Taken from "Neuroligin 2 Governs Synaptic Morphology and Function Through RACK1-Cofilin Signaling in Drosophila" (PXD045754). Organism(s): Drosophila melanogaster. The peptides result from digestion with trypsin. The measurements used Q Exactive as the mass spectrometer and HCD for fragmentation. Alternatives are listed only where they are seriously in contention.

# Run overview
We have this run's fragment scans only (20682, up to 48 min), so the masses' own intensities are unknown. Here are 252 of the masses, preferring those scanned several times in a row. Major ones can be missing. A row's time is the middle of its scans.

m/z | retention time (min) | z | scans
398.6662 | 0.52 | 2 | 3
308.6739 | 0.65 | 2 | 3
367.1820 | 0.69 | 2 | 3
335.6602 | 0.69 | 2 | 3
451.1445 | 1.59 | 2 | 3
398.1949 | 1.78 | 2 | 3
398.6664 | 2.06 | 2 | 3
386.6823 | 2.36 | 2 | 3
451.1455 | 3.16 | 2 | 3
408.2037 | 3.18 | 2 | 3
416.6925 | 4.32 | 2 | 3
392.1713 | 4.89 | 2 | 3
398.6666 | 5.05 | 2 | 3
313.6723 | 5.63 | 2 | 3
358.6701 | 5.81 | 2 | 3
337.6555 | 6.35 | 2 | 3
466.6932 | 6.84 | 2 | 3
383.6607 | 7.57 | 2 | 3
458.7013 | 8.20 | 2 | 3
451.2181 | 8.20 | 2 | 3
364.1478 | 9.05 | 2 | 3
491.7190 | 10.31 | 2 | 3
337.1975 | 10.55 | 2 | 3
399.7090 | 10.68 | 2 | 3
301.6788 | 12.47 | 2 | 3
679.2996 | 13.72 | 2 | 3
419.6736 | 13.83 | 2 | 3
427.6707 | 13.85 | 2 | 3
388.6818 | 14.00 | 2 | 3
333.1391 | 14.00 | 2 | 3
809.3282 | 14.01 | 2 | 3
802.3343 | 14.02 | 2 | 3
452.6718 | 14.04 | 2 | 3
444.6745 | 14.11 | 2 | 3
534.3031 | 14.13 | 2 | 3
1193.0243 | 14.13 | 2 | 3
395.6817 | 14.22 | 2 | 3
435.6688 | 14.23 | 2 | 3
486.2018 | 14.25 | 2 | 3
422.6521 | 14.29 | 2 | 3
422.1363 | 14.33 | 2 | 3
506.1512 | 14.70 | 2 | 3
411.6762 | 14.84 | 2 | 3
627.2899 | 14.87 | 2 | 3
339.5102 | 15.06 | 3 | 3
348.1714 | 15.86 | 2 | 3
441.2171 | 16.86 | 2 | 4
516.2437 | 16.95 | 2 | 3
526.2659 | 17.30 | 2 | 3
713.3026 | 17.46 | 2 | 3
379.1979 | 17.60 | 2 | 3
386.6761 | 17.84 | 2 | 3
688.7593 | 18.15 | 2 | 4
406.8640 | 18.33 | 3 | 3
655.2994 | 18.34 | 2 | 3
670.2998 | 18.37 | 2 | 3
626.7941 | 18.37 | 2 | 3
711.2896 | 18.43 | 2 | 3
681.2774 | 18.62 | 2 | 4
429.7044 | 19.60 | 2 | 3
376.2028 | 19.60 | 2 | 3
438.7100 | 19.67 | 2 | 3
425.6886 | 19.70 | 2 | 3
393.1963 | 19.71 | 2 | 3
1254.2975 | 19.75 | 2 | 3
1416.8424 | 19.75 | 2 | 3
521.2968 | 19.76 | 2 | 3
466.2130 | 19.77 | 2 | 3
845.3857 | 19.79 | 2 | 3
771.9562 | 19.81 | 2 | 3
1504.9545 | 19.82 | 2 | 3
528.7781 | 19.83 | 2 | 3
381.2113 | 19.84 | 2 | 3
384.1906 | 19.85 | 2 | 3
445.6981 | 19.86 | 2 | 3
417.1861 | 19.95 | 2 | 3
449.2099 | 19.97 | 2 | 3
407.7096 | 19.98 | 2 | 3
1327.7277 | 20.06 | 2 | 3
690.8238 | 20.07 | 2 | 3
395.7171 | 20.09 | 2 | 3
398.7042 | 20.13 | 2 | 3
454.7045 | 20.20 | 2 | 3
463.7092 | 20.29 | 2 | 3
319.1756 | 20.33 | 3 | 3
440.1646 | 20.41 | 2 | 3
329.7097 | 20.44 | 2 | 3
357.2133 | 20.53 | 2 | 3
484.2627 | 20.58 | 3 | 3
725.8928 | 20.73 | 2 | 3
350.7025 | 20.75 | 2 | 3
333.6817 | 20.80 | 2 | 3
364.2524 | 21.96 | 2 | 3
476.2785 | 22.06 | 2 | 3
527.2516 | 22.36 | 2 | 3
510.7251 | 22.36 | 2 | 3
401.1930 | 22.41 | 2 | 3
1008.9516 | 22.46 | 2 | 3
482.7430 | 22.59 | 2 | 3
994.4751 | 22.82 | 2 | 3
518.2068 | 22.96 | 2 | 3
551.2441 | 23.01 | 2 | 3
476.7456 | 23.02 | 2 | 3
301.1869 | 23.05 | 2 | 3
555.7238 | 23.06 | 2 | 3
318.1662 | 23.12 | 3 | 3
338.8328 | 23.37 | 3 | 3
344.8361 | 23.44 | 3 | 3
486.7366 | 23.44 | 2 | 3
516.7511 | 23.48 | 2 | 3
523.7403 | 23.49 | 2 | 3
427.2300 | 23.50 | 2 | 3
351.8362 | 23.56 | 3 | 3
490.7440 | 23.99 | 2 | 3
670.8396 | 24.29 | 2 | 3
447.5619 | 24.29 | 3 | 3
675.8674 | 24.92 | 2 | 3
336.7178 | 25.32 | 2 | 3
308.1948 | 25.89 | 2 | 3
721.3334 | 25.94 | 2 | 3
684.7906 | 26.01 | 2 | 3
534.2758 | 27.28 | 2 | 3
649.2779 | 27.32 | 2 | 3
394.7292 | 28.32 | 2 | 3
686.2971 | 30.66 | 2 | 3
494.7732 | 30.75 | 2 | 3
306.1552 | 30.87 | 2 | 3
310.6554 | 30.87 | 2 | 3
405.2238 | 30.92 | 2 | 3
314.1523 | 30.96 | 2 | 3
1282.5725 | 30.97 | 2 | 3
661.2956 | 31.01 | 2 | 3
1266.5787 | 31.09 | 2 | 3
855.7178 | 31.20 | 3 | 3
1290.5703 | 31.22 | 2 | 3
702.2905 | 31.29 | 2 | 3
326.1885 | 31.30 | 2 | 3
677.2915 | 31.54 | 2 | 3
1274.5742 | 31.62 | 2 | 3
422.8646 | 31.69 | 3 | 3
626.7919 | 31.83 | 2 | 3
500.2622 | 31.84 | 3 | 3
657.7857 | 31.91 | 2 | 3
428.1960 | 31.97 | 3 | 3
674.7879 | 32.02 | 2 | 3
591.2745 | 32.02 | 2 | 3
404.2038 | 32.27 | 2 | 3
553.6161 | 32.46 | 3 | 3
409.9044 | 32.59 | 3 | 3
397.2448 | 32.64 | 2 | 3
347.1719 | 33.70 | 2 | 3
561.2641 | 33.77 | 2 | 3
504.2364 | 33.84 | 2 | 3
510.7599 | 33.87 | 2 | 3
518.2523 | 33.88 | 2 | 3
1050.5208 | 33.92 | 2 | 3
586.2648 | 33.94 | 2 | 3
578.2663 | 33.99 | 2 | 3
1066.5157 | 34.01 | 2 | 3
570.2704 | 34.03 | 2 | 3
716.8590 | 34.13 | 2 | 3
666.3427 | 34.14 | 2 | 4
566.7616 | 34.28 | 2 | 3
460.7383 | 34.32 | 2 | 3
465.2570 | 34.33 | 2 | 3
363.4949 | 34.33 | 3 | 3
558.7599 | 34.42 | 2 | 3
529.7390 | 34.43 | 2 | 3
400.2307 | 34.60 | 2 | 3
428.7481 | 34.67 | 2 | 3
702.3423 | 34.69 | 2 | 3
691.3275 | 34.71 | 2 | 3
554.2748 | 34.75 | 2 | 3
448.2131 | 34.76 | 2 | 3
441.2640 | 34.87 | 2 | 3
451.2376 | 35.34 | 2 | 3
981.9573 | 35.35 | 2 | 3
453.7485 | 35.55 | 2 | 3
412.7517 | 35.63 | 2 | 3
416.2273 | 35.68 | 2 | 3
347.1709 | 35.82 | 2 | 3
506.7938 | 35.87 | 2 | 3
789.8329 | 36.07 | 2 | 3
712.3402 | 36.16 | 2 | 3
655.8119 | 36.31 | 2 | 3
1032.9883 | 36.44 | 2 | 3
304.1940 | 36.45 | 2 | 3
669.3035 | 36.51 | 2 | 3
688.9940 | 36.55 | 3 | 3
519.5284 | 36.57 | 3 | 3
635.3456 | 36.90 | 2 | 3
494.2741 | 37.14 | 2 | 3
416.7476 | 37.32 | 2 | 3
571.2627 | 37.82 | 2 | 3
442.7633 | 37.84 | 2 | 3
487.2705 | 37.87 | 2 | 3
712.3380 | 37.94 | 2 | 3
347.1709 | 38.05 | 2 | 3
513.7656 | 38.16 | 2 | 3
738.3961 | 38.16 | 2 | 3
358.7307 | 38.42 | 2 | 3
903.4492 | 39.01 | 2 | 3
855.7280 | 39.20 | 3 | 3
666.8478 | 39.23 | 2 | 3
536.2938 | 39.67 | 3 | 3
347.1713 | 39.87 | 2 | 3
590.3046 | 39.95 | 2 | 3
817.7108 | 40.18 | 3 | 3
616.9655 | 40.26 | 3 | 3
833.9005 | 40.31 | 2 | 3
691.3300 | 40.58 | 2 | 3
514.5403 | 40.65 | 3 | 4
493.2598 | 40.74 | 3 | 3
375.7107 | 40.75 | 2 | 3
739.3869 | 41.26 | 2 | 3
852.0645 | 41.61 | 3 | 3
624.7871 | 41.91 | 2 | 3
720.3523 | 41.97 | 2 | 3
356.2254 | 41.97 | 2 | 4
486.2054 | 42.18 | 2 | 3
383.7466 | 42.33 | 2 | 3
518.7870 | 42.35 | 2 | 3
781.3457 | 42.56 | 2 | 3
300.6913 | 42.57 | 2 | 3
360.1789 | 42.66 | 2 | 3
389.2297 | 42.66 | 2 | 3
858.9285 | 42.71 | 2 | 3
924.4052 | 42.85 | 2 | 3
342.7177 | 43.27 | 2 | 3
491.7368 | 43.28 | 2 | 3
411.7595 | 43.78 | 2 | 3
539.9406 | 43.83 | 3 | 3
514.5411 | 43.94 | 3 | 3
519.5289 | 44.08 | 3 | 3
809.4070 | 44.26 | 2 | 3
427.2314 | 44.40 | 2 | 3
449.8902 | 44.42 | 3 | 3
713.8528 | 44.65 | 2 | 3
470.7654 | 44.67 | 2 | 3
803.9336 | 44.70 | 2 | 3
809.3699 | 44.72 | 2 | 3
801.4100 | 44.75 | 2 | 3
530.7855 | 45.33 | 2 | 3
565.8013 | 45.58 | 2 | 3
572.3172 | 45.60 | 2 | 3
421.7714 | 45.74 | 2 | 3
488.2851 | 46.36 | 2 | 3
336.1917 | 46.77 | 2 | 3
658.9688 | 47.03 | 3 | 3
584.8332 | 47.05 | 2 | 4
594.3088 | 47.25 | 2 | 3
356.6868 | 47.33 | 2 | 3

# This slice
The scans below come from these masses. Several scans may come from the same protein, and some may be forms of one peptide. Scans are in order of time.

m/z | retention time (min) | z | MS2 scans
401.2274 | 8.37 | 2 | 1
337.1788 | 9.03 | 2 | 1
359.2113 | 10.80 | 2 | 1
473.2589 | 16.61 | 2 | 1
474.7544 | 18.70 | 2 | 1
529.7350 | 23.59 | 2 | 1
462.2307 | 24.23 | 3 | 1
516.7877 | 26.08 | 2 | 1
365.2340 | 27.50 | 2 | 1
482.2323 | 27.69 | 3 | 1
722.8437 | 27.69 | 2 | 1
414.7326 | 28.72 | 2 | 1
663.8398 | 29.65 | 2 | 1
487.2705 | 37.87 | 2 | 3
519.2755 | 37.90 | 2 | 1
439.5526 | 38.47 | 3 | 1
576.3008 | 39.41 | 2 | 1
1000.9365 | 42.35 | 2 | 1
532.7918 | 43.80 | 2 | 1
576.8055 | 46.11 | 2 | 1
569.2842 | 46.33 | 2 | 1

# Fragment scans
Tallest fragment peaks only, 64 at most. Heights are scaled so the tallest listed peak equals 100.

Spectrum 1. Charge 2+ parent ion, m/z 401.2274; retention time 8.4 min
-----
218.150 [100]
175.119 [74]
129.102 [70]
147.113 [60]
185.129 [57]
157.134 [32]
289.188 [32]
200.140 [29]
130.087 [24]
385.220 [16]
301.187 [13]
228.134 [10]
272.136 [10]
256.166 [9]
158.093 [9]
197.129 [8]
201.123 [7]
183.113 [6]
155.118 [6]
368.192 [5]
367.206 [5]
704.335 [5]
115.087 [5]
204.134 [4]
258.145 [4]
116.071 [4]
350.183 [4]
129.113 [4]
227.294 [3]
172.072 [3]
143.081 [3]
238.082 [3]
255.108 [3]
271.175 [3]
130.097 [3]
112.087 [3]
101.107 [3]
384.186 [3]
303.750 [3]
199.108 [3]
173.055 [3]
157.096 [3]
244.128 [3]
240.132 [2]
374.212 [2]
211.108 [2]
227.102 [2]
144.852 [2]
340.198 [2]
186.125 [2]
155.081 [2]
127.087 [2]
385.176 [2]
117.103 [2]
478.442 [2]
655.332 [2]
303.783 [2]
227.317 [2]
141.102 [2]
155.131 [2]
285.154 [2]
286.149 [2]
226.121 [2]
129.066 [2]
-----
Peak labels: 147.11 -> y1 +K | 204.13 -> y2 +G | 301.19 -> y3 +P | 200.14 -> b2 +KA | 271.18 -> b3 +A | 129.10 -> y1-H2O | 130.09 -> y1-NH3 | 186.13 -> y2-H2O | 183.11 -> b2-NH3 | 101.11 -> a1
Ranked matches: {"KAAETPGK": 0.90}
Protein: T-complex protein 1 subunit beta (CCT2, Q9W392)

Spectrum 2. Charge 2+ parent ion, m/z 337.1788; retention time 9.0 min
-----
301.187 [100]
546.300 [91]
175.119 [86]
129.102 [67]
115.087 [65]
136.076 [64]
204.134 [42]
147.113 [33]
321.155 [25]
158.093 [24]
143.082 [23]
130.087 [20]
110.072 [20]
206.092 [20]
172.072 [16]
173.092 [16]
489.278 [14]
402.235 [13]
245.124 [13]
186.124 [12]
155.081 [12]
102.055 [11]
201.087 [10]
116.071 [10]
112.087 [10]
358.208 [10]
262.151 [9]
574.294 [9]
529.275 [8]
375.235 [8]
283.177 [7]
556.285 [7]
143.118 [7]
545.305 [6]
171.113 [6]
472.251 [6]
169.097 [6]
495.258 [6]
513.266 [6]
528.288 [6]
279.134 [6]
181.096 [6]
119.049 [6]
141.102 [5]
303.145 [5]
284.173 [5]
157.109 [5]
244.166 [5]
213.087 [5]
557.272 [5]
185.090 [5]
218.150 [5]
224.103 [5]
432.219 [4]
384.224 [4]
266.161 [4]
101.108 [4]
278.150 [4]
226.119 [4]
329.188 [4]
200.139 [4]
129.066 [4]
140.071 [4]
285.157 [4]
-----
Against scan 1, the neutral mass is about 128.10 Da lighter. The peaks in common include that scan's y1, y2 and y3. Shifted by that mass: scan 1's b3 to 143.08 (b2 here).
Peak labels: 147.11 -> y1 +K | 204.13 -> y2 +G | 301.19 -> y3 +P | 402.24 -> y4 +T | 143.08 -> b2 +AA | 129.10 -> y1-H2O | 130.09 -> y1-NH3 | 186.12 -> y2-H2O | 283.18 -> y3-H2O | 384.22 -> y4-H2O | 513.27 -> y5-H2O | 115.09 -> a2 | 101.11 -> K immonium | 102.06 -> E immonium
Ranked matches: {"AAETPGK": 0.99}
Protein: T-complex protein 1 subunit beta (CCT2, Q9W392)

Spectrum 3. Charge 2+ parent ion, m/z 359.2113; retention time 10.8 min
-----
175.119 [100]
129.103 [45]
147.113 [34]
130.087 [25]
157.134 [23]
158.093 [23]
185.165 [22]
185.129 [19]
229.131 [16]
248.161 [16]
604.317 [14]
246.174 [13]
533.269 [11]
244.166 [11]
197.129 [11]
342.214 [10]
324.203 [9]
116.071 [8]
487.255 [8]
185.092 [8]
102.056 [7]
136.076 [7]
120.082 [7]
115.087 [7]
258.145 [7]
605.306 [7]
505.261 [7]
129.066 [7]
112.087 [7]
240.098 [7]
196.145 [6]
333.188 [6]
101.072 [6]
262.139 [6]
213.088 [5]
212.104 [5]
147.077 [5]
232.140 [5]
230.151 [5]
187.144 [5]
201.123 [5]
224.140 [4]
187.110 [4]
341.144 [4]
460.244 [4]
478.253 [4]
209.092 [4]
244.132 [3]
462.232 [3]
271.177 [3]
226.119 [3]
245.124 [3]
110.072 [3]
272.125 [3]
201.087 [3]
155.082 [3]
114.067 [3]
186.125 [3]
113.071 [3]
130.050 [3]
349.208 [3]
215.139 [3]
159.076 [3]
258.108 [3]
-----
Peak labels: no ion series assigned
Ranked matches: no reliable match

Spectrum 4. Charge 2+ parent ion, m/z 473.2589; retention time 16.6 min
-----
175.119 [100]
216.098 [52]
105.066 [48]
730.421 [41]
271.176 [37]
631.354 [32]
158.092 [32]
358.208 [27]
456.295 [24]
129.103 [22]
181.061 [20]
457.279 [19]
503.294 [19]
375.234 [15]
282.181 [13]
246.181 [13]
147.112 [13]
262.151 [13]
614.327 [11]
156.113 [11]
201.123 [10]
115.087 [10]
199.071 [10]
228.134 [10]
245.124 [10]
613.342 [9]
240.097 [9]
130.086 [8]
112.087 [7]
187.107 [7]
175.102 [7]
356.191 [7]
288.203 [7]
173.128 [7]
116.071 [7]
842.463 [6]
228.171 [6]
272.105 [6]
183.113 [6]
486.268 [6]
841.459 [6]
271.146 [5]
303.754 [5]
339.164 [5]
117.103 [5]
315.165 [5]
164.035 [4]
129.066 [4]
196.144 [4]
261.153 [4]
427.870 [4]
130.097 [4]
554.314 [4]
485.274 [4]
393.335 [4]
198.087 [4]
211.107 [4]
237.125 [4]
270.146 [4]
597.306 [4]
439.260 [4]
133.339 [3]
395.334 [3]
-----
Peak labels: 175.12 -> y1 +R | 262.15 -> y2 +S | 375.23 -> y3 +L | 503.29 -> y4 +Q | 631.35 -> y5 +Q | 730.42 -> y6 +V | 216.10 -> b2 +SQ | 315.17 -> b3 +V | 158.09 -> y1-NH3 | 245.12 -> y2-NH3 | 358.21 -> y3-NH3 | 486.27 -> y4-NH3 | 613.34 -> y5-H2O | 614.33 -> y5-NH3 | 841.46 -> y7-NH3 | 198.09 -> b2-H2O | 199.07 -> b2-NH3 | 173.13 -> internal-LS-CO | 183.11 -> internal-LS-H2O | 201.12 -> internal-LS | 228.13 -> internal-QV | 356.19 -> internal-QVQ | 112.09 -> R-NH3 immonium
Ranked matches: {"SQVQQLSR": 0.99}
Protein: Probable citrate synthase, mitochondrial (Cs1, Q9W401)

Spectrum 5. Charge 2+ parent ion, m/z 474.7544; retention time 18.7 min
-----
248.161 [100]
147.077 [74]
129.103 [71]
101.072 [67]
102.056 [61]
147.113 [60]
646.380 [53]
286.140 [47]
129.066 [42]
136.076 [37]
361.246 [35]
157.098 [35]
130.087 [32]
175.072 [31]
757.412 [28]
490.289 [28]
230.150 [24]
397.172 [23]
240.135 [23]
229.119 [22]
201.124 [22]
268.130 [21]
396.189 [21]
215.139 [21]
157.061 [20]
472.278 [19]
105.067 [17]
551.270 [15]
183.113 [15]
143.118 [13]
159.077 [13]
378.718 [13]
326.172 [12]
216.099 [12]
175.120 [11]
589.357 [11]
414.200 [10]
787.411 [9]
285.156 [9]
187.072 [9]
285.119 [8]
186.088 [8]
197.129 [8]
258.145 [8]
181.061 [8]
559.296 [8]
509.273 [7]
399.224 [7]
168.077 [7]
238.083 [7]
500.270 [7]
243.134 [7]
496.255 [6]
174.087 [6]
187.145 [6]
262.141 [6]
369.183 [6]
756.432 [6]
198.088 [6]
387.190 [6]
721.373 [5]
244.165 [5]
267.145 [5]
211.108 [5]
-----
Peak labels: 147.11 -> y1 +K | 248.16 -> y2 +T | 361.25 -> y3 +I | 490.29 -> y4 +E | 589.36 -> y5 +V | 646.38 -> y6 +G | 175.07 -> b2 +SS | 129.10 -> y1-H2O | 130.09 -> y1-NH3 | 230.15 -> y2-H2O | 472.28 -> y4-H2O | 756.43 -> y7-H2O | 757.41 -> y7-NH3 | 378.72 -> y7-H2O²⁺ | 157.06 -> b2-H2O | 285.12 -> b3-H2O | 147.08 -> a2 | 157.10 -> internal-GV | 186.09 -> internal-QG | 187.15 -> internal-IT-CO | 197.13 -> internal-IT-H2O | 198.09 -> internal-SQ-H2O | 201.12 -> internal-VE-CO | 211.11 -> internal-VE-H2O | 215.14 -> internal-IT | 216.10 -> internal-SQ | 229.12 -> internal-VE | 243.13 -> internal-EI | 268.13 -> internal-GVE-H2O | 285.16 -> internal-QGV | 286.14 -> internal-GVE | 399.22 -> internal-GVEI | 414.20 -> internal-QGVE | 101.07 -> Q immonium | 102.06 -> E immonium
Ranked matches: {"SSQGVEITK": 0.99}
Protein: IP16948p (A1A6R8)

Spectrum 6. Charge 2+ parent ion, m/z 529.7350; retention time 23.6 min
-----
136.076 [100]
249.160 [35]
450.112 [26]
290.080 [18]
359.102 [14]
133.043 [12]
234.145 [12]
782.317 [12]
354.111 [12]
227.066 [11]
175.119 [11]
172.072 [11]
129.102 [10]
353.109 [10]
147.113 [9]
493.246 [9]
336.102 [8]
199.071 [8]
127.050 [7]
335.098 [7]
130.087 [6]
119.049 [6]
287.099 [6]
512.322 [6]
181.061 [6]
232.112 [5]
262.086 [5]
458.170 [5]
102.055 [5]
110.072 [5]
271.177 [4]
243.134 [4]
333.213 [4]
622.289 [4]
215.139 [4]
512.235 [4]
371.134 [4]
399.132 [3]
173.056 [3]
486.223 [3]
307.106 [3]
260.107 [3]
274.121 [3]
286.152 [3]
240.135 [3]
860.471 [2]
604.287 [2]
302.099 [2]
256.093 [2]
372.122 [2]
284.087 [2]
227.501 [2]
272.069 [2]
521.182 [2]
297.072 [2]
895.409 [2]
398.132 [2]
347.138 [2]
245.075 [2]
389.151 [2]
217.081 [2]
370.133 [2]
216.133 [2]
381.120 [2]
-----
Peak labels: 147.11 -> y1 +K | 234.15 -> y2 +S | 333.21 -> y3 +V | 493.25 -> y4 +C(+57.02) | 622.29 -> y5 +E | 782.32 -> y6 +C(+57.02) | 895.41 -> y7 +I | 129.10 -> y1-H2O | 130.09 -> y1-NH3 | 216.13 -> y2-H2O | 249.16 -> a2 | 232.11 -> internal-C(+57.02)V-CO | 260.11 -> internal-C(+57.02)V | 262.09 -> internal-C(+57.02)E-CO | 272.07 -> internal-C(+57.02)E-H2O | 274.12 -> internal-IC(+57.02) | 290.08 -> internal-C(+57.02)E | 347.14 -> internal-C(+57.02)VS | 389.15 -> internal-EC(+57.02)V | 450.11 -> internal-C(+57.02)EC(+57.02) | 102.06 -> E immonium | 133.04 -> C(cam) immonium | 136.08 -> Y immonium
Ranked matches: {"YIC(+57.02)EC(+57.02)VSK": 0.99}
Protein: Phosphotransferase (Hex-A, Q9W330)

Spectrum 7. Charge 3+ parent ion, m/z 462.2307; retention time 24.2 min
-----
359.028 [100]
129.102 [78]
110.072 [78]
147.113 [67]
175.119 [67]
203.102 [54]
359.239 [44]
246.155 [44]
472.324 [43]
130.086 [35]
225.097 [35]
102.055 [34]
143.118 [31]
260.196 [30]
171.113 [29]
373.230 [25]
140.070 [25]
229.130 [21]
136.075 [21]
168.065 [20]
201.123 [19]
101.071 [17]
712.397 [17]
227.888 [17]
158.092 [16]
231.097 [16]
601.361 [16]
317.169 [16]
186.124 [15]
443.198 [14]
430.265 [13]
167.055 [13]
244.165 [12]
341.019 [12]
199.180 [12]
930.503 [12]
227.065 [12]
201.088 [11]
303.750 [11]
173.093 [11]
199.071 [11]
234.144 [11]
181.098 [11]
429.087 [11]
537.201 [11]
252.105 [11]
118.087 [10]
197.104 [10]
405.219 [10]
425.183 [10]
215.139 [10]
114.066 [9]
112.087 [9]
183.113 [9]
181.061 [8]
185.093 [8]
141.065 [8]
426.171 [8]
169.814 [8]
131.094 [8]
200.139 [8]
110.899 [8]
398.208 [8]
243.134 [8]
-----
Peak labels: 175.12 -> y1 +R | 246.16 -> y2 +A | 359.24 -> y3 +I | 472.32 -> y4 +L | 601.36 -> y5 +E | 930.50 -> y8 +NSQ | 231.10 -> b2 +TE | 158.09 -> y1-NH3 | 229.13 -> y2-NH3 | 712.40 -> y6-NH3 | 203.10 -> a2 | 426.17 -> internal-SHNS | 101.07 -> Q immonium | 102.06 -> E immonium | 110.07 -> H immonium | 112.09 -> R-NH3 immonium
Ranked matches: {"TESHNSQELIAR": 0.99}
Protein: SD10334p (unc-45, Q960B1)

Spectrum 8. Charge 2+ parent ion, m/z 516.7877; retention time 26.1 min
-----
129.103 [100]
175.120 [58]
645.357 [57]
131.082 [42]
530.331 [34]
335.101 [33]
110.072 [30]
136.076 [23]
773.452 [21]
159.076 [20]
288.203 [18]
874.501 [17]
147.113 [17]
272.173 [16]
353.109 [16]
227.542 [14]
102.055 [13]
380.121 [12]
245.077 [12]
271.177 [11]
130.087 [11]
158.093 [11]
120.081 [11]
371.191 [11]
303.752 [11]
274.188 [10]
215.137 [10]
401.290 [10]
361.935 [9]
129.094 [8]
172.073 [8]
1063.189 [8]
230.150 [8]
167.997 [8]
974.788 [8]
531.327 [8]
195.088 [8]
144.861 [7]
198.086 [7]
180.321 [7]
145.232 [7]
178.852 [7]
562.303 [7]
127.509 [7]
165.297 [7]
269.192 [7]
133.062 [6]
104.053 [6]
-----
Peak labels: 175.12 -> y1 +R | 288.20 -> y2 +L | 401.29 -> y3 +I | 530.33 -> y4 +E | 645.36 -> y5 +D | 773.45 -> y6 +K | 874.50 -> y7 +T | 159.08 -> b2 +SA | 158.09 -> y1-NH3 | 271.18 -> y2-NH3 | 371.19 -> b4-NH3 | 131.08 -> a2 | 102.06 -> E immonium
Ranked matches: {"SATKDEILR": 0.99}
Protein: Protein deacetylase HDAC6 (HDAC6, M9PJN5)

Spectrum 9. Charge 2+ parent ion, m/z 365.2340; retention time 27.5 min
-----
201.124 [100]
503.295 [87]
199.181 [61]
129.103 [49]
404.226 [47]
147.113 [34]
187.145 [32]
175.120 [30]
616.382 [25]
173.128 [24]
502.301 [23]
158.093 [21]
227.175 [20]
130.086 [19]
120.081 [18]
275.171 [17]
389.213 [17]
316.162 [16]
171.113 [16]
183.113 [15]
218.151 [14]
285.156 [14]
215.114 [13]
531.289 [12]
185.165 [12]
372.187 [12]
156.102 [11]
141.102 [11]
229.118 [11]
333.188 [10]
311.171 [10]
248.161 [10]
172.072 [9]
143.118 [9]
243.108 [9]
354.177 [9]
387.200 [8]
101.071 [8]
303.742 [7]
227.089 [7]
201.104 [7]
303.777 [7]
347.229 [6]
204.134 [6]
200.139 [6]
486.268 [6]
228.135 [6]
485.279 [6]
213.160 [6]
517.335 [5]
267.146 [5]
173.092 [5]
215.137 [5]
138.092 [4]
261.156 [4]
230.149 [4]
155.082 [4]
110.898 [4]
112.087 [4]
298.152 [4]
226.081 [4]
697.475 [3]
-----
Peak labels: 175.12 -> y1 +R | 333.19 -> y3 +TG | 404.23 -> y4 +A | 503.30 -> y5 +V | 616.38 -> y6 +L | 227.18 -> b2 +IL | 158.09 -> y1-NH3 | 215.11 -> y2-NH3 | 316.16 -> y3-NH3 | 387.20 -> y4-NH3 | 485.28 -> y5-H2O | 486.27 -> y5-NH3 | 199.18 -> a2 | 112.09 -> R-NH3 immonium
Ranked matches: {"ILVATGR": 0.98}
Protein: T-complex protein 1 subunit beta (CCT2, Q9W392)

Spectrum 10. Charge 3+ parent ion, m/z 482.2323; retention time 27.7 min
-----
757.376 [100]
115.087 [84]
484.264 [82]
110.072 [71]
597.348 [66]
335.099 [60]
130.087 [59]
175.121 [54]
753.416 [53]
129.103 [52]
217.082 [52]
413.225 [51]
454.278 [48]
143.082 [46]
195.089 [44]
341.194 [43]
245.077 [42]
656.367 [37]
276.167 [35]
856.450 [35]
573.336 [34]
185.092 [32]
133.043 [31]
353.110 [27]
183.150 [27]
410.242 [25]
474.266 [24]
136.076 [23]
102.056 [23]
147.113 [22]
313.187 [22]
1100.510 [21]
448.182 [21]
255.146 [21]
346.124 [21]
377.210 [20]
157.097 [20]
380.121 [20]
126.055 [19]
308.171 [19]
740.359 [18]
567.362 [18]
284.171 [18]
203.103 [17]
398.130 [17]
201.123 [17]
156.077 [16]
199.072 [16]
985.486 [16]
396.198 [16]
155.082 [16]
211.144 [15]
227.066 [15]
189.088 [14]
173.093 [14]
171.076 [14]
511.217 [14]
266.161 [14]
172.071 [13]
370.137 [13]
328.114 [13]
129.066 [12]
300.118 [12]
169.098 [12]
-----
Peak labels: 175.12 -> y1 +R | 276.17 -> y2 +T | 413.23 -> y3 +H | 484.26 -> y4 +A | 597.35 -> y5 +L | 757.38 -> y6 +C(+57.02) | 856.45 -> y7 +V | 985.49 -> y8 +E | 1100.51 -> y9 +D | 143.08 -> b2 +AA | 396.20 -> y3-NH3 | 740.36 -> y6-NH3 | 115.09 -> a2 | 328.11 -> internal-TDE-H2O | 346.12 -> internal-TDE | 102.06 -> E immonium | 110.07 -> H immonium | 133.04 -> C(cam) immonium
Ranked matches: {"AATTDEVC(+57.02)LAHTR": 0.99}
Protein: Protein deacetylase HDAC6 (HDAC6, M9PJN5)

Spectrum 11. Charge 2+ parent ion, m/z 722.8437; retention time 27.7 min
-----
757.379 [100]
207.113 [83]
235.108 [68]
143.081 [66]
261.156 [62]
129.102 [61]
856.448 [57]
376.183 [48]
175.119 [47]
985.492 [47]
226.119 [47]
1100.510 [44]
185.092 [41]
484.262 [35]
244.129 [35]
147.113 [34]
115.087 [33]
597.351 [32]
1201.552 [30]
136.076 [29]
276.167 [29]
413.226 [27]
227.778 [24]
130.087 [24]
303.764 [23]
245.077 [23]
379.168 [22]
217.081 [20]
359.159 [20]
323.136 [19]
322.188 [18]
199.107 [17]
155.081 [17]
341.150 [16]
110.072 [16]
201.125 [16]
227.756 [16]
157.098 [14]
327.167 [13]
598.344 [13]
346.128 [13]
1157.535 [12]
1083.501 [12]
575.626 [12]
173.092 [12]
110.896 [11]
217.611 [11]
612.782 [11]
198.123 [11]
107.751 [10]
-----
The same neutral mass as scan 10, at another charge and at about the same time. Recurring here: that scan's y2, y3, y4, y5, y6, y7, y8 and y9.
Peak labels: 175.12 -> y1 +R | 276.17 -> y2 +T | 413.23 -> y3 +H | 484.26 -> y4 +A | 597.35 -> y5 +L | 757.38 -> y6 +C(+57.02) | 856.45 -> y7 +V | 985.49 -> y8 +E | 1100.51 -> y9 +D | 1201.55 -> y10 +T | 143.08 -> b2 +AA | 244.13 -> b3 +T | 1083.50 -> y9-NH3 | 226.12 -> b3-H2O | 327.17 -> b4-H2O | 115.09 -> a2 | 155.08 -> internal-AT-H2O | 173.09 -> internal-AT | 217.08 -> internal-TD | 245.08 -> internal-DE | 322.19 -> internal-LAH | 346.13 -> internal-TDE | 110.07 -> H immonium
Ranked matches: {"AATTDEVC(+57.02)LAHTR": 0.99}
Protein: Protein deacetylase HDAC6 (HDAC6, M9PJN5)

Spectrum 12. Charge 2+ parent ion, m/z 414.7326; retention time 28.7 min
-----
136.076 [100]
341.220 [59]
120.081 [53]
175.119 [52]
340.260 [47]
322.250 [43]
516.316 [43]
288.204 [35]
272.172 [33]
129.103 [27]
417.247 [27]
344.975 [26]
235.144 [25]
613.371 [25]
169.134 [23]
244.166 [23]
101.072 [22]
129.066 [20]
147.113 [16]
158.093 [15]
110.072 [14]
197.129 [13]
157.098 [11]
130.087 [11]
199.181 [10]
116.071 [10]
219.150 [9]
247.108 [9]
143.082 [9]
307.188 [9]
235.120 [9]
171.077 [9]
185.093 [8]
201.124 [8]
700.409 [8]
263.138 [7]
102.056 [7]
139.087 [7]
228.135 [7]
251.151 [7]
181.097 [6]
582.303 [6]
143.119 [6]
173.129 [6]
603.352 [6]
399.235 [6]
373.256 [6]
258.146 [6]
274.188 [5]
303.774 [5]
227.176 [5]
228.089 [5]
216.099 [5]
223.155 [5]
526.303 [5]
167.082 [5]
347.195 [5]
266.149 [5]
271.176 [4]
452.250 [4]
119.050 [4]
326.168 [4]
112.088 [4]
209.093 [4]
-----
Peak labels: 175.12 -> y1 +R | 288.20 -> y2 +I | 417.25 -> y3 +E | 516.32 -> y4 +V | 613.37 -> y5 +P | 307.19 -> y5²⁺ | 129.07 -> b2 +GA | 216.10 -> b3 +S | 158.09 -> y1-NH3 | 271.18 -> y2-NH3 | 399.24 -> y3-H2O | 101.07 -> a2 | 102.06 -> E immonium | 112.09 -> R-NH3 immonium
Ranked matches: {"GASPVEIR": 0.99}
Protein: 60 kDa heat shock protein homolog 2, mitochondrial (Hsp60C, Q9VMN5)

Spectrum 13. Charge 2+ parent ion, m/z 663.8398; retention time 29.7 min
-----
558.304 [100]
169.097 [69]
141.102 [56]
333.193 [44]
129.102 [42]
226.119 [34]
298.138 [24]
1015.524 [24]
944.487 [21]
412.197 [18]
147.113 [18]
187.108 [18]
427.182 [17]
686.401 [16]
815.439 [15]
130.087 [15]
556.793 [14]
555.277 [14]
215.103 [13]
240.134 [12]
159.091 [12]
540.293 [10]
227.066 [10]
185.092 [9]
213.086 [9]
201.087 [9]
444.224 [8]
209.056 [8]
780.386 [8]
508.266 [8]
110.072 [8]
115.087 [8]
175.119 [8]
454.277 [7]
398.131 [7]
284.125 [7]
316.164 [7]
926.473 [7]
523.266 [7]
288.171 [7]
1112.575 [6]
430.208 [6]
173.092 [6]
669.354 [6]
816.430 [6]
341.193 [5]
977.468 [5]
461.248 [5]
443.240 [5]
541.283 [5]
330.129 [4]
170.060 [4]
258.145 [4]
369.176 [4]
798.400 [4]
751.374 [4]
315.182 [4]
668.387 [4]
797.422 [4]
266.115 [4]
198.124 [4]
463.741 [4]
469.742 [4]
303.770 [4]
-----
Peak labels: 147.11 -> y1 +K | 333.19 -> y2 +W | 461.25 -> y3 +Q | 558.30 -> y4 +P | 686.40 -> y5 +K | 815.44 -> y6 +E | 944.49 -> y7 +E | 1015.52 -> y8 +A | 508.27 -> y8²⁺ | 1112.58 -> y9 +P | 556.79 -> y9²⁺ | 215.10 -> b2 +VD | 129.10 -> y1-H2O | 130.09 -> y1-NH3 | 315.18 -> y2-H2O | 316.16 -> y2-NH3 | 443.24 -> y3-H2O | 444.22 -> y3-NH3 | 540.29 -> y4-H2O | 541.28 -> y4-NH3 | 797.42 -> y6-H2O | 926.47 -> y7-H2O | 463.74 -> y7-H2O²⁺ | 977.47 -> b9-NH3 | 187.11 -> a2 | 141.10 -> internal-PA-CO | 169.10 -> internal-PA | 173.09 -> internal-AE-CO | 185.09 -> internal-DP-CO | 198.12 -> internal-PQ-CO | 201.09 -> internal-AE | 213.09 -> internal-DP | 226.12 -> internal-PQ | 240.13 -> internal-EK-H2O | 258.15 -> internal-EK | 284.13 -> internal-DPA | 298.14 -> internal-PAE | 330.13 -> internal-AEE | 412.20 -> internal-PQW | 427.18 -> internal-PAEE | 555.28 -> internal-PAEEK | 159.09 -> W immonium
Ranked matches: {"VDPAEEKPQWK": 0.99}
Protein: Nucleosome assembly protein NAP-1 (Nap1, Q24150)

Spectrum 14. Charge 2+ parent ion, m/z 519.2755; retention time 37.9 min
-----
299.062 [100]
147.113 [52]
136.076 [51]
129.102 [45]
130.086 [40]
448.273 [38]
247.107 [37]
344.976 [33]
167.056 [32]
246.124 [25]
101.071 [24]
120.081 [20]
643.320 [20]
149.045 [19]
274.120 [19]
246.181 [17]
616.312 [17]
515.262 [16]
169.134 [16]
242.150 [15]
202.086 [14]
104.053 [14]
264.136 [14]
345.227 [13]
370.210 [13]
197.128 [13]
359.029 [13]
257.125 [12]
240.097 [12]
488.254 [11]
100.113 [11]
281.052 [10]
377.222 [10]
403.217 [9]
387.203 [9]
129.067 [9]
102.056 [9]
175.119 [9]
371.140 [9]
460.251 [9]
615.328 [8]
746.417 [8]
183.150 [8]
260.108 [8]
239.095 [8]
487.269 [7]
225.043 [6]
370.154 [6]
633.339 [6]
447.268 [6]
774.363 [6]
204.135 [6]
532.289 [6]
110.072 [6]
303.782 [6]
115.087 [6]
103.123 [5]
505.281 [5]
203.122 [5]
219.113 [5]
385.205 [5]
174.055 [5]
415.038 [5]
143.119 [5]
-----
Peak labels: 147.11 -> y1 +K | 246.18 -> y2 +V | 377.22 -> y3 +M | 505.28 -> y4 +Q | 633.34 -> y5 +Q | 746.42 -> y6 +L | 129.10 -> y1-H2O | 130.09 -> y1-NH3 | 487.27 -> y4-H2O | 488.25 -> y4-NH3 | 616.31 -> y5-NH3 | 274.12 -> b2-H2O | 387.20 -> b3-H2O | 515.26 -> b4-H2O | 643.32 -> b5-H2O | 774.36 -> b6-H2O | 101.07 -> a1 | 264.14 -> a2 | 370.21 -> internal-LQQ | 104.05 -> M immonium | 136.08 -> Y immonium
Ranked matches: {"QYLQQMVK": 0.99}
Protein: Nucleosome assembly protein NAP-1 (Nap1, Q24150)

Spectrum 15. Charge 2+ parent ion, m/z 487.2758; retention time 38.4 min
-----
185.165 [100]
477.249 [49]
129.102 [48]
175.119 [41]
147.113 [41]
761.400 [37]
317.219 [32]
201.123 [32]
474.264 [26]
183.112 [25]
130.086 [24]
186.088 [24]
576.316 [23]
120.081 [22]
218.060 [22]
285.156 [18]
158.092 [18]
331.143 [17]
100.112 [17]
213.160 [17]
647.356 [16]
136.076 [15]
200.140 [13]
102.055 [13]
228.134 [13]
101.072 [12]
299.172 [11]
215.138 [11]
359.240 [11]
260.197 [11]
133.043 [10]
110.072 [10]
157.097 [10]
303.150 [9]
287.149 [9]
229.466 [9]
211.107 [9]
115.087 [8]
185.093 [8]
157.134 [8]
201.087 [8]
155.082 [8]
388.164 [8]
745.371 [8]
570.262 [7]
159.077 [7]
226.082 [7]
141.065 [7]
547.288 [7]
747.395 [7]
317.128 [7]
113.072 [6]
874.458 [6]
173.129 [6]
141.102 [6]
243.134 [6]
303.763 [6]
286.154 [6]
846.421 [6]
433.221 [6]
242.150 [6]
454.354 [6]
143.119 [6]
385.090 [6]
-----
Peak labels: 147.11 -> y1 +K | 260.20 -> y2 +L | 317.22 -> y3 +G | 477.25 -> y4 +C(+57.02) | 576.32 -> y5 +V | 647.36 -> y6 +A | 761.40 -> y7 +N | 213.16 -> b2 +VL | 129.10 -> y1-H2O | 130.09 -> y1-NH3 | 185.17 -> a2 | 285.16 -> internal-NAV | 299.17 -> internal-LNA | 317.13 -> internal-VC(+57.02)G | 331.14 -> internal-AVC(+57.02) | 388.16 -> internal-AVC(+57.02)G | 133.04 -> C(cam) immonium
Ranked matches: {"VLNAVC(+57.02)GLK": 0.90}
Protein: SD10334p (unc-45, Q960B1)

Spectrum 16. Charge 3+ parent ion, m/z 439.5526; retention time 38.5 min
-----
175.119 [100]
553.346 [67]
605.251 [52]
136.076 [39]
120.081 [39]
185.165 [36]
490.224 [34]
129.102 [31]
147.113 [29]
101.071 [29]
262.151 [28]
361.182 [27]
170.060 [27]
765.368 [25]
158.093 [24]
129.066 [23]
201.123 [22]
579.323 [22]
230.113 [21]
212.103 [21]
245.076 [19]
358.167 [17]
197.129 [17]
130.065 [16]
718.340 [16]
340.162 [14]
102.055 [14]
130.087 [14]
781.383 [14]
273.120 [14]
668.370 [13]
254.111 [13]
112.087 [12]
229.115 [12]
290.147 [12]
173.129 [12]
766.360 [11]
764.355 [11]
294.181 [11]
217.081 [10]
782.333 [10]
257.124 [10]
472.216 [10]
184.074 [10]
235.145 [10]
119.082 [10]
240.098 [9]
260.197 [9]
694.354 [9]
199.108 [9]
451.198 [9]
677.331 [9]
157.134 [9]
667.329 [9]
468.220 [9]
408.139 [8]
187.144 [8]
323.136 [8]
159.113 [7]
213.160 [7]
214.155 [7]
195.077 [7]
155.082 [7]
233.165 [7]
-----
Peak labels: 175.12 -> y1 +R | 290.15 -> y2 +D | 361.18 -> y3 +A | 490.22 -> y4 +E | 605.25 -> y5 +D | 718.34 -> y6 +L | 129.07 -> b2 +GA | 230.11 -> b3 +T | 358.17 -> b4 +Q | 158.09 -> y1-NH3 | 273.12 -> y2-NH3 | 472.22 -> y4-H2O | 212.10 -> b3-H2O | 340.16 -> b4-H2O | 468.22 -> b5-H2O | 101.07 -> a2 | 102.06 -> E immonium | 112.09 -> R-NH3 immonium
Ranked matches: {"GATQQILDEADR": 0.99}
Protein: T-complex protein 1 subunit beta (CCT2, Q9W392)

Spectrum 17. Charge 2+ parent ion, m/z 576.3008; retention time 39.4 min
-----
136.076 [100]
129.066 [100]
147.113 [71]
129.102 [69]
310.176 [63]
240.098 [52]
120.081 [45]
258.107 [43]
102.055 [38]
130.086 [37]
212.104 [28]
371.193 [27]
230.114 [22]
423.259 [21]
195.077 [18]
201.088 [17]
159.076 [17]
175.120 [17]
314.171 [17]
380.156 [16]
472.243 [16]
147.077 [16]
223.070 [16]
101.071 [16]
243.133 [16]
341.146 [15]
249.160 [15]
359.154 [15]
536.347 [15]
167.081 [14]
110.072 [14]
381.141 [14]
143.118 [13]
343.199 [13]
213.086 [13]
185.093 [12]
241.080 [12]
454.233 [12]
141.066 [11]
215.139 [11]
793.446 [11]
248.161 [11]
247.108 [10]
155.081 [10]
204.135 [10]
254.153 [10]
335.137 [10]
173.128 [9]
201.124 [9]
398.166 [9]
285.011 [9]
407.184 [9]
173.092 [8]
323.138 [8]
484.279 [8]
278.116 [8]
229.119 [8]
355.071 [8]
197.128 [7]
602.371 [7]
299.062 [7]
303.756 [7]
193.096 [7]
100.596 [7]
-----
Peak labels: 147.11 -> y1 +K | 310.18 -> y2 +Y | 423.26 -> y3 +L | 536.35 -> y4 +L | 793.45 -> y7 +GAE | 258.11 -> b2 +EQ | 359.15 -> b3 +T | 129.10 -> y1-H2O | 130.09 -> y1-NH3 | 240.10 -> b2-H2O | 241.08 -> b2-NH3 | 341.15 -> b3-H2O | 398.17 -> b4-H2O | 102.06 -> a1 | 230.11 -> a2 | 129.07 -> internal-GA | 141.07 -> internal-TG-H2O | 159.08 -> internal-TG | 173.09 -> internal-AE-CO | 201.09 -> internal-AE | 215.14 -> internal-EL-CO | 243.13 -> internal-EL | 314.17 -> internal-AEL | 371.19 -> internal-GAEL | 101.07 -> Q immonium | 136.08 -> Y immonium
Ranked matches: {"EQTGAELLYK": 0.99}
Protein: SD10334p (unc-45, Q960B1)

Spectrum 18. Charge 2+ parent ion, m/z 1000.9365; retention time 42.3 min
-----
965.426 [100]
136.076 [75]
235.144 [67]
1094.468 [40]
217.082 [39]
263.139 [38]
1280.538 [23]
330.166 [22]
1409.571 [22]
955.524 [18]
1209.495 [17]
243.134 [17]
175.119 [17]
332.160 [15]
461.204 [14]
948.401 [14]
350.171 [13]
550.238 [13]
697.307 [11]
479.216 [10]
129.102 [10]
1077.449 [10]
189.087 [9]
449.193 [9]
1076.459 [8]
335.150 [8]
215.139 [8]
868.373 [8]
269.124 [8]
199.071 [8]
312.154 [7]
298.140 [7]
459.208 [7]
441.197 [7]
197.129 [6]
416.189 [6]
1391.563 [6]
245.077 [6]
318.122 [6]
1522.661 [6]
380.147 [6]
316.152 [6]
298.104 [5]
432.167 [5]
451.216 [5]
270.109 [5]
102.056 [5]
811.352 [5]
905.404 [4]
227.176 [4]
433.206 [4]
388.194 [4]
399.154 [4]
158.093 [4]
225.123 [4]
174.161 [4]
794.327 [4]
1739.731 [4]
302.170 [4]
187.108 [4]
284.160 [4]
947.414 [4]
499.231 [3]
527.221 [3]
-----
Peak labels: 175.12 -> y1 +R | 335.15 -> y2 +C(+57.02) | 449.19 -> y3 +N | 550.24 -> y4 +T | 697.31 -> y5 +F | 811.35 -> y6 +N | 868.37 -> y7 +G | 965.43 -> y8 +P | 1094.47 -> y9 +E | 1209.50 -> y10 +D | 1280.54 -> y11 +A | 1409.57 -> y12 +E | 1522.66 -> y13 +I | 263.14 -> b2 +YV | 350.17 -> b3 +S | 479.22 -> b4 +E | 158.09 -> y1-NH3 | 318.12 -> y2-NH3 | 432.17 -> y3-NH3 | 794.33 -> y6-NH3 | 947.41 -> y8-H2O | 948.40 -> y8-NH3 | 1076.46 -> y9-H2O | 1077.45 -> y9-NH3 | 1391.56 -> y12-H2O | 332.16 -> b3-H2O | 461.20 -> b4-H2O | 235.14 -> a2 | 451.22 -> a4 | 187.11 -> internal-VS | 189.09 -> internal-SE-CO | 199.07 -> internal-SE-H2O | 215.14 -> internal-EI-CO | 217.08 -> internal-SE | 225.12 -> internal-EI-H2O | 243.13 -> internal-EI | 245.08 -> internal-DE | 269.12 -> internal-PGN | 298.14 -> internal-VSE-H2O | 312.15 -> internal-SEI-H2O | 316.15 -> internal-VSE | 330.17 -> internal-SEI | 399.15 -> internal-DEPG | 416.19 -> internal-PGNF | 459.21 -> internal-SEIE | 102.06 -> E immonium | 136.08 -> Y immonium
Ranked matches: {"YVSEIEADEPGNFTNC(+57.02)R": 0.99}
Protein: Phosphotransferase (Hex-A, Q9W330)

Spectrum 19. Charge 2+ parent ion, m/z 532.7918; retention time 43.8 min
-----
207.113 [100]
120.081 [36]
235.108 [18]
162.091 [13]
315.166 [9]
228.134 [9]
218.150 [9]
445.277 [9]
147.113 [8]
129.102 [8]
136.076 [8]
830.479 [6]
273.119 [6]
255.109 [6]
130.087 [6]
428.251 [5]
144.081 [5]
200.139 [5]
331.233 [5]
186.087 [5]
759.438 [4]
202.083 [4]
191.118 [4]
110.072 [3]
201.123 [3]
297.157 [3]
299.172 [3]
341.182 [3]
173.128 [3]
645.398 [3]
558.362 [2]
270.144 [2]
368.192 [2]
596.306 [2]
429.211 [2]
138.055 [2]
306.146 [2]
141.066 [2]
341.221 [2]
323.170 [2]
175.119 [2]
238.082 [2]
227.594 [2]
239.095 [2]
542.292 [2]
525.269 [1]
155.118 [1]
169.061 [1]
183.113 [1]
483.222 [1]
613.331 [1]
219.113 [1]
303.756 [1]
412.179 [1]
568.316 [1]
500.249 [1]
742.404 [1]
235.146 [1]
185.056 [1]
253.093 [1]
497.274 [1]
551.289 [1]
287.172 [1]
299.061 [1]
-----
Peak labels: 147.11 -> y1 +K | 218.15 -> y2 +A | 331.23 -> y3 +L | 445.28 -> y4 +N | 558.36 -> y5 +I | 645.40 -> y6 +S | 759.44 -> y7 +N | 830.48 -> y8 +A | 235.11 -> b2 +SF | 306.15 -> b3 +A | 129.10 -> y1-H2O | 130.09 -> y1-NH3 | 200.14 -> y2-H2O | 201.12 -> y2-NH3 | 428.25 -> y4-NH3 | 742.40 -> y7-NH3 | 207.11 -> a2 | 186.09 -> internal-AN | 191.12 -> internal-FA-CO | 202.08 -> internal-NS | 219.11 -> internal-FA | 228.13 -> internal-IN | 255.11 -> internal-ANS-H2O | 273.12 -> internal-ANS | 297.16 -> internal-NSI-H2O | 299.17 -> internal-NLA | 315.17 -> internal-NSI | 341.22 -> internal-INL | 429.21 -> internal-NSIN | 120.08 -> F immonium
Ranked matches: {"SFANSINLAK": 0.99}
Protein: Maternal protein exuperantia (exu, P28750)

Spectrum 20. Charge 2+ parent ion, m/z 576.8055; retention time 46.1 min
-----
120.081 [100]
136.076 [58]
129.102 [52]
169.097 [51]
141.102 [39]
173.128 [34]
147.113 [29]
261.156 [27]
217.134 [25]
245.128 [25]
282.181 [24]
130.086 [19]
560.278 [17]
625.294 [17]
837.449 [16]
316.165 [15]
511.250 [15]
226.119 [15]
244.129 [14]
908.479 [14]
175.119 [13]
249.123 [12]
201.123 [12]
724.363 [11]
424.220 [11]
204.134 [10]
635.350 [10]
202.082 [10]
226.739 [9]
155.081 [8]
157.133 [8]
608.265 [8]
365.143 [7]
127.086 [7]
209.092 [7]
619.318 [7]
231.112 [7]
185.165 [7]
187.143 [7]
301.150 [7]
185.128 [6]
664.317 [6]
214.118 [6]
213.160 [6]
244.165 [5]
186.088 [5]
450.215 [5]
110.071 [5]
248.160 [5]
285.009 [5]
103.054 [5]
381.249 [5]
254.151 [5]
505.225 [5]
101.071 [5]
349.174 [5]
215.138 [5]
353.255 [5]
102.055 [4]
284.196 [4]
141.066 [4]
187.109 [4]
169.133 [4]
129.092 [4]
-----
Peak labels: 147.11 -> y1 +K | 261.16 -> y2 +N | 424.22 -> y3 +Y | 511.25 -> y4 +S | 625.29 -> y5 +N | 724.36 -> y6 +V | 837.45 -> y7 +L | 908.48 -> y8 +A | 245.13 -> b2 +FP | 316.17 -> b3 +A | 129.10 -> y1-H2O | 130.09 -> y1-NH3 | 244.13 -> y2-NH3 | 608.27 -> y5-NH3 | 217.13 -> a2 | 141.10 -> internal-PA-CO | 157.13 -> internal-AL-CO | 169.10 -> internal-PA | 185.13 -> internal-AL | 185.17 -> internal-LV-CO | 202.08 -> internal-NS | 213.16 -> internal-LV | 214.12 -> internal-VN | 282.18 -> internal-PAL | 284.20 -> internal-ALV | 301.15 -> internal-VNS | 365.14 -> internal-NSY | 381.25 -> internal-PALV | 120.08 -> F immonium | 136.08 -> Y immonium
Ranked matches: {"FPALVNSYNK": 0.99}
Protein: Purine nucleoside phosphorylase (CG16760, M9PE19)

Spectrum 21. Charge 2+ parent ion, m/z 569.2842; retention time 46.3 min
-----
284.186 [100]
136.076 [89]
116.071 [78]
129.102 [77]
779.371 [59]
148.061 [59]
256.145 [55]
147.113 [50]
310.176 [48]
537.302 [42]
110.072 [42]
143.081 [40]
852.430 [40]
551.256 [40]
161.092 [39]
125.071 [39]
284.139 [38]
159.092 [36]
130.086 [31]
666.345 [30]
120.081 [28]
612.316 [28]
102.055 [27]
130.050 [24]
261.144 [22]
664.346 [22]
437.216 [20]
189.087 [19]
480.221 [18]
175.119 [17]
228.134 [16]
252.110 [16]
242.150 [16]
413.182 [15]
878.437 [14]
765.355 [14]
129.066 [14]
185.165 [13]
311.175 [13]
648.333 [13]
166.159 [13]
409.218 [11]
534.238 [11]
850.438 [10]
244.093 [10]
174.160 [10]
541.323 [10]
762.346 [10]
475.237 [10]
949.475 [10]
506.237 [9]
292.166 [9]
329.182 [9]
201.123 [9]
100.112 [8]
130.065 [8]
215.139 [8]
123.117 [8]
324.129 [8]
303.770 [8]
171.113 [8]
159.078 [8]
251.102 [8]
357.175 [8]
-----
Peak labels: 147.11 -> y1 +K | 310.18 -> y2 +Y | 537.30 -> y5 +GGL | 666.35 -> y6 +E | 852.43 -> y7 +W | 949.48 -> y8 +P | 475.24 -> y8²⁺ | 189.09 -> b2 +ST | 129.10 -> y1-H2O | 130.09 -> y1-NH3 | 292.17 -> y2-H2O | 648.33 -> y6-H2O | 161.09 -> a2 | 228.13 -> internal-GGL | 244.09 -> internal-EGG | 357.18 -> internal-EGGL | 413.18 -> internal-PWE | 102.06 -> E immonium | 136.08 -> Y immonium | 159.09 -> W immonium
Ranked matches: {"STPWEGGLYK": 0.99}
Protein: Dorsal interacting protein 4 (lwr, Q7KNM2)

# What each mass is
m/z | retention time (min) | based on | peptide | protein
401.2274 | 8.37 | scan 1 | KAAETPGK | CCT2
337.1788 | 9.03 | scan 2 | AAETPGK | CCT2
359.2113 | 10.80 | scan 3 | unlabelled | -
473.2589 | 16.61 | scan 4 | SQVQQLSR | Cs1
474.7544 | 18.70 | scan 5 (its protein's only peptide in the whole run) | SSQGVEITK | IP16948p (A1A6R8) (rests on one peptide)
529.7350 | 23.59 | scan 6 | YIC(+57.02)EC(+57.02)VSK | Hex-A
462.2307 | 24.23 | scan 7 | TESHNSQELIAR | unc-45
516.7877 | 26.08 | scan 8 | SATKDEILR | HDAC6
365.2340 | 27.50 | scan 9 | ILVATGR | CCT2
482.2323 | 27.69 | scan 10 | AATTDEVC(+57.02)LAHTR | HDAC6
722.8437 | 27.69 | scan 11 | AATTDEVC(+57.02)LAHTR | HDAC6
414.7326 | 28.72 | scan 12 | GASPVEIR | Hsp60C
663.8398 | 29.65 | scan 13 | VDPAEEKPQWK | Nap1
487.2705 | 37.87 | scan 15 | VLNAVC(+57.02)GLK | unc-45
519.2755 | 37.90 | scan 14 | QYLQQMVK | Nap1
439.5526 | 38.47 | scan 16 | GATQQILDEADR | CCT2
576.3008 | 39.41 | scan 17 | EQTGAELLYK | unc-45
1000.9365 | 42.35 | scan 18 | YVSEIEADEPGNFTNC(+57.02)R | Hex-A
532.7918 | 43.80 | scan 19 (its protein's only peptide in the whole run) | SFANSINLAK | exu (rests on one peptide)
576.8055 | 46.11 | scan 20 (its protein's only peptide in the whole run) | FPALVNSYNK | Purine nucleoside phosphorylase (M9PE19) (rests on one peptide)
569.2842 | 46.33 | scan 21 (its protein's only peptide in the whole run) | STPWEGGLYK | lwr (rests on one peptide)

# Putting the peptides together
- Scans 1, 2, 9 and 16: 4 peptides of T-complex protein 1 subunit beta (CCT2, Q9W392). These scans cover residues 50-56, 377-388 and 424-431 of its 535 residues.
- Scans 6 and 18: 2 peptides of Phosphotransferase (Hex-A, Q9W330). These scans cover residues 412-428 and 449-456 of its 541 residues.
- Scans 7, 15 and 17: 3 peptides of SD10334p (unc-45, Q960B1). These scans cover residues 175-184 and 643-663 of its 947 residues.
- Scans 8, 10 and 11: 2 peptides of Protein deacetylase HDAC6 (HDAC6, M9PJN5). These scans cover residues 155-163 and 583-595 of its 1179 residues.
- Scans 13 and 14: 2 peptides of Nucleosome assembly protein NAP-1 (Nap1, Q24150). These scans cover residues 40-47 and 104-114 of its 370 residues.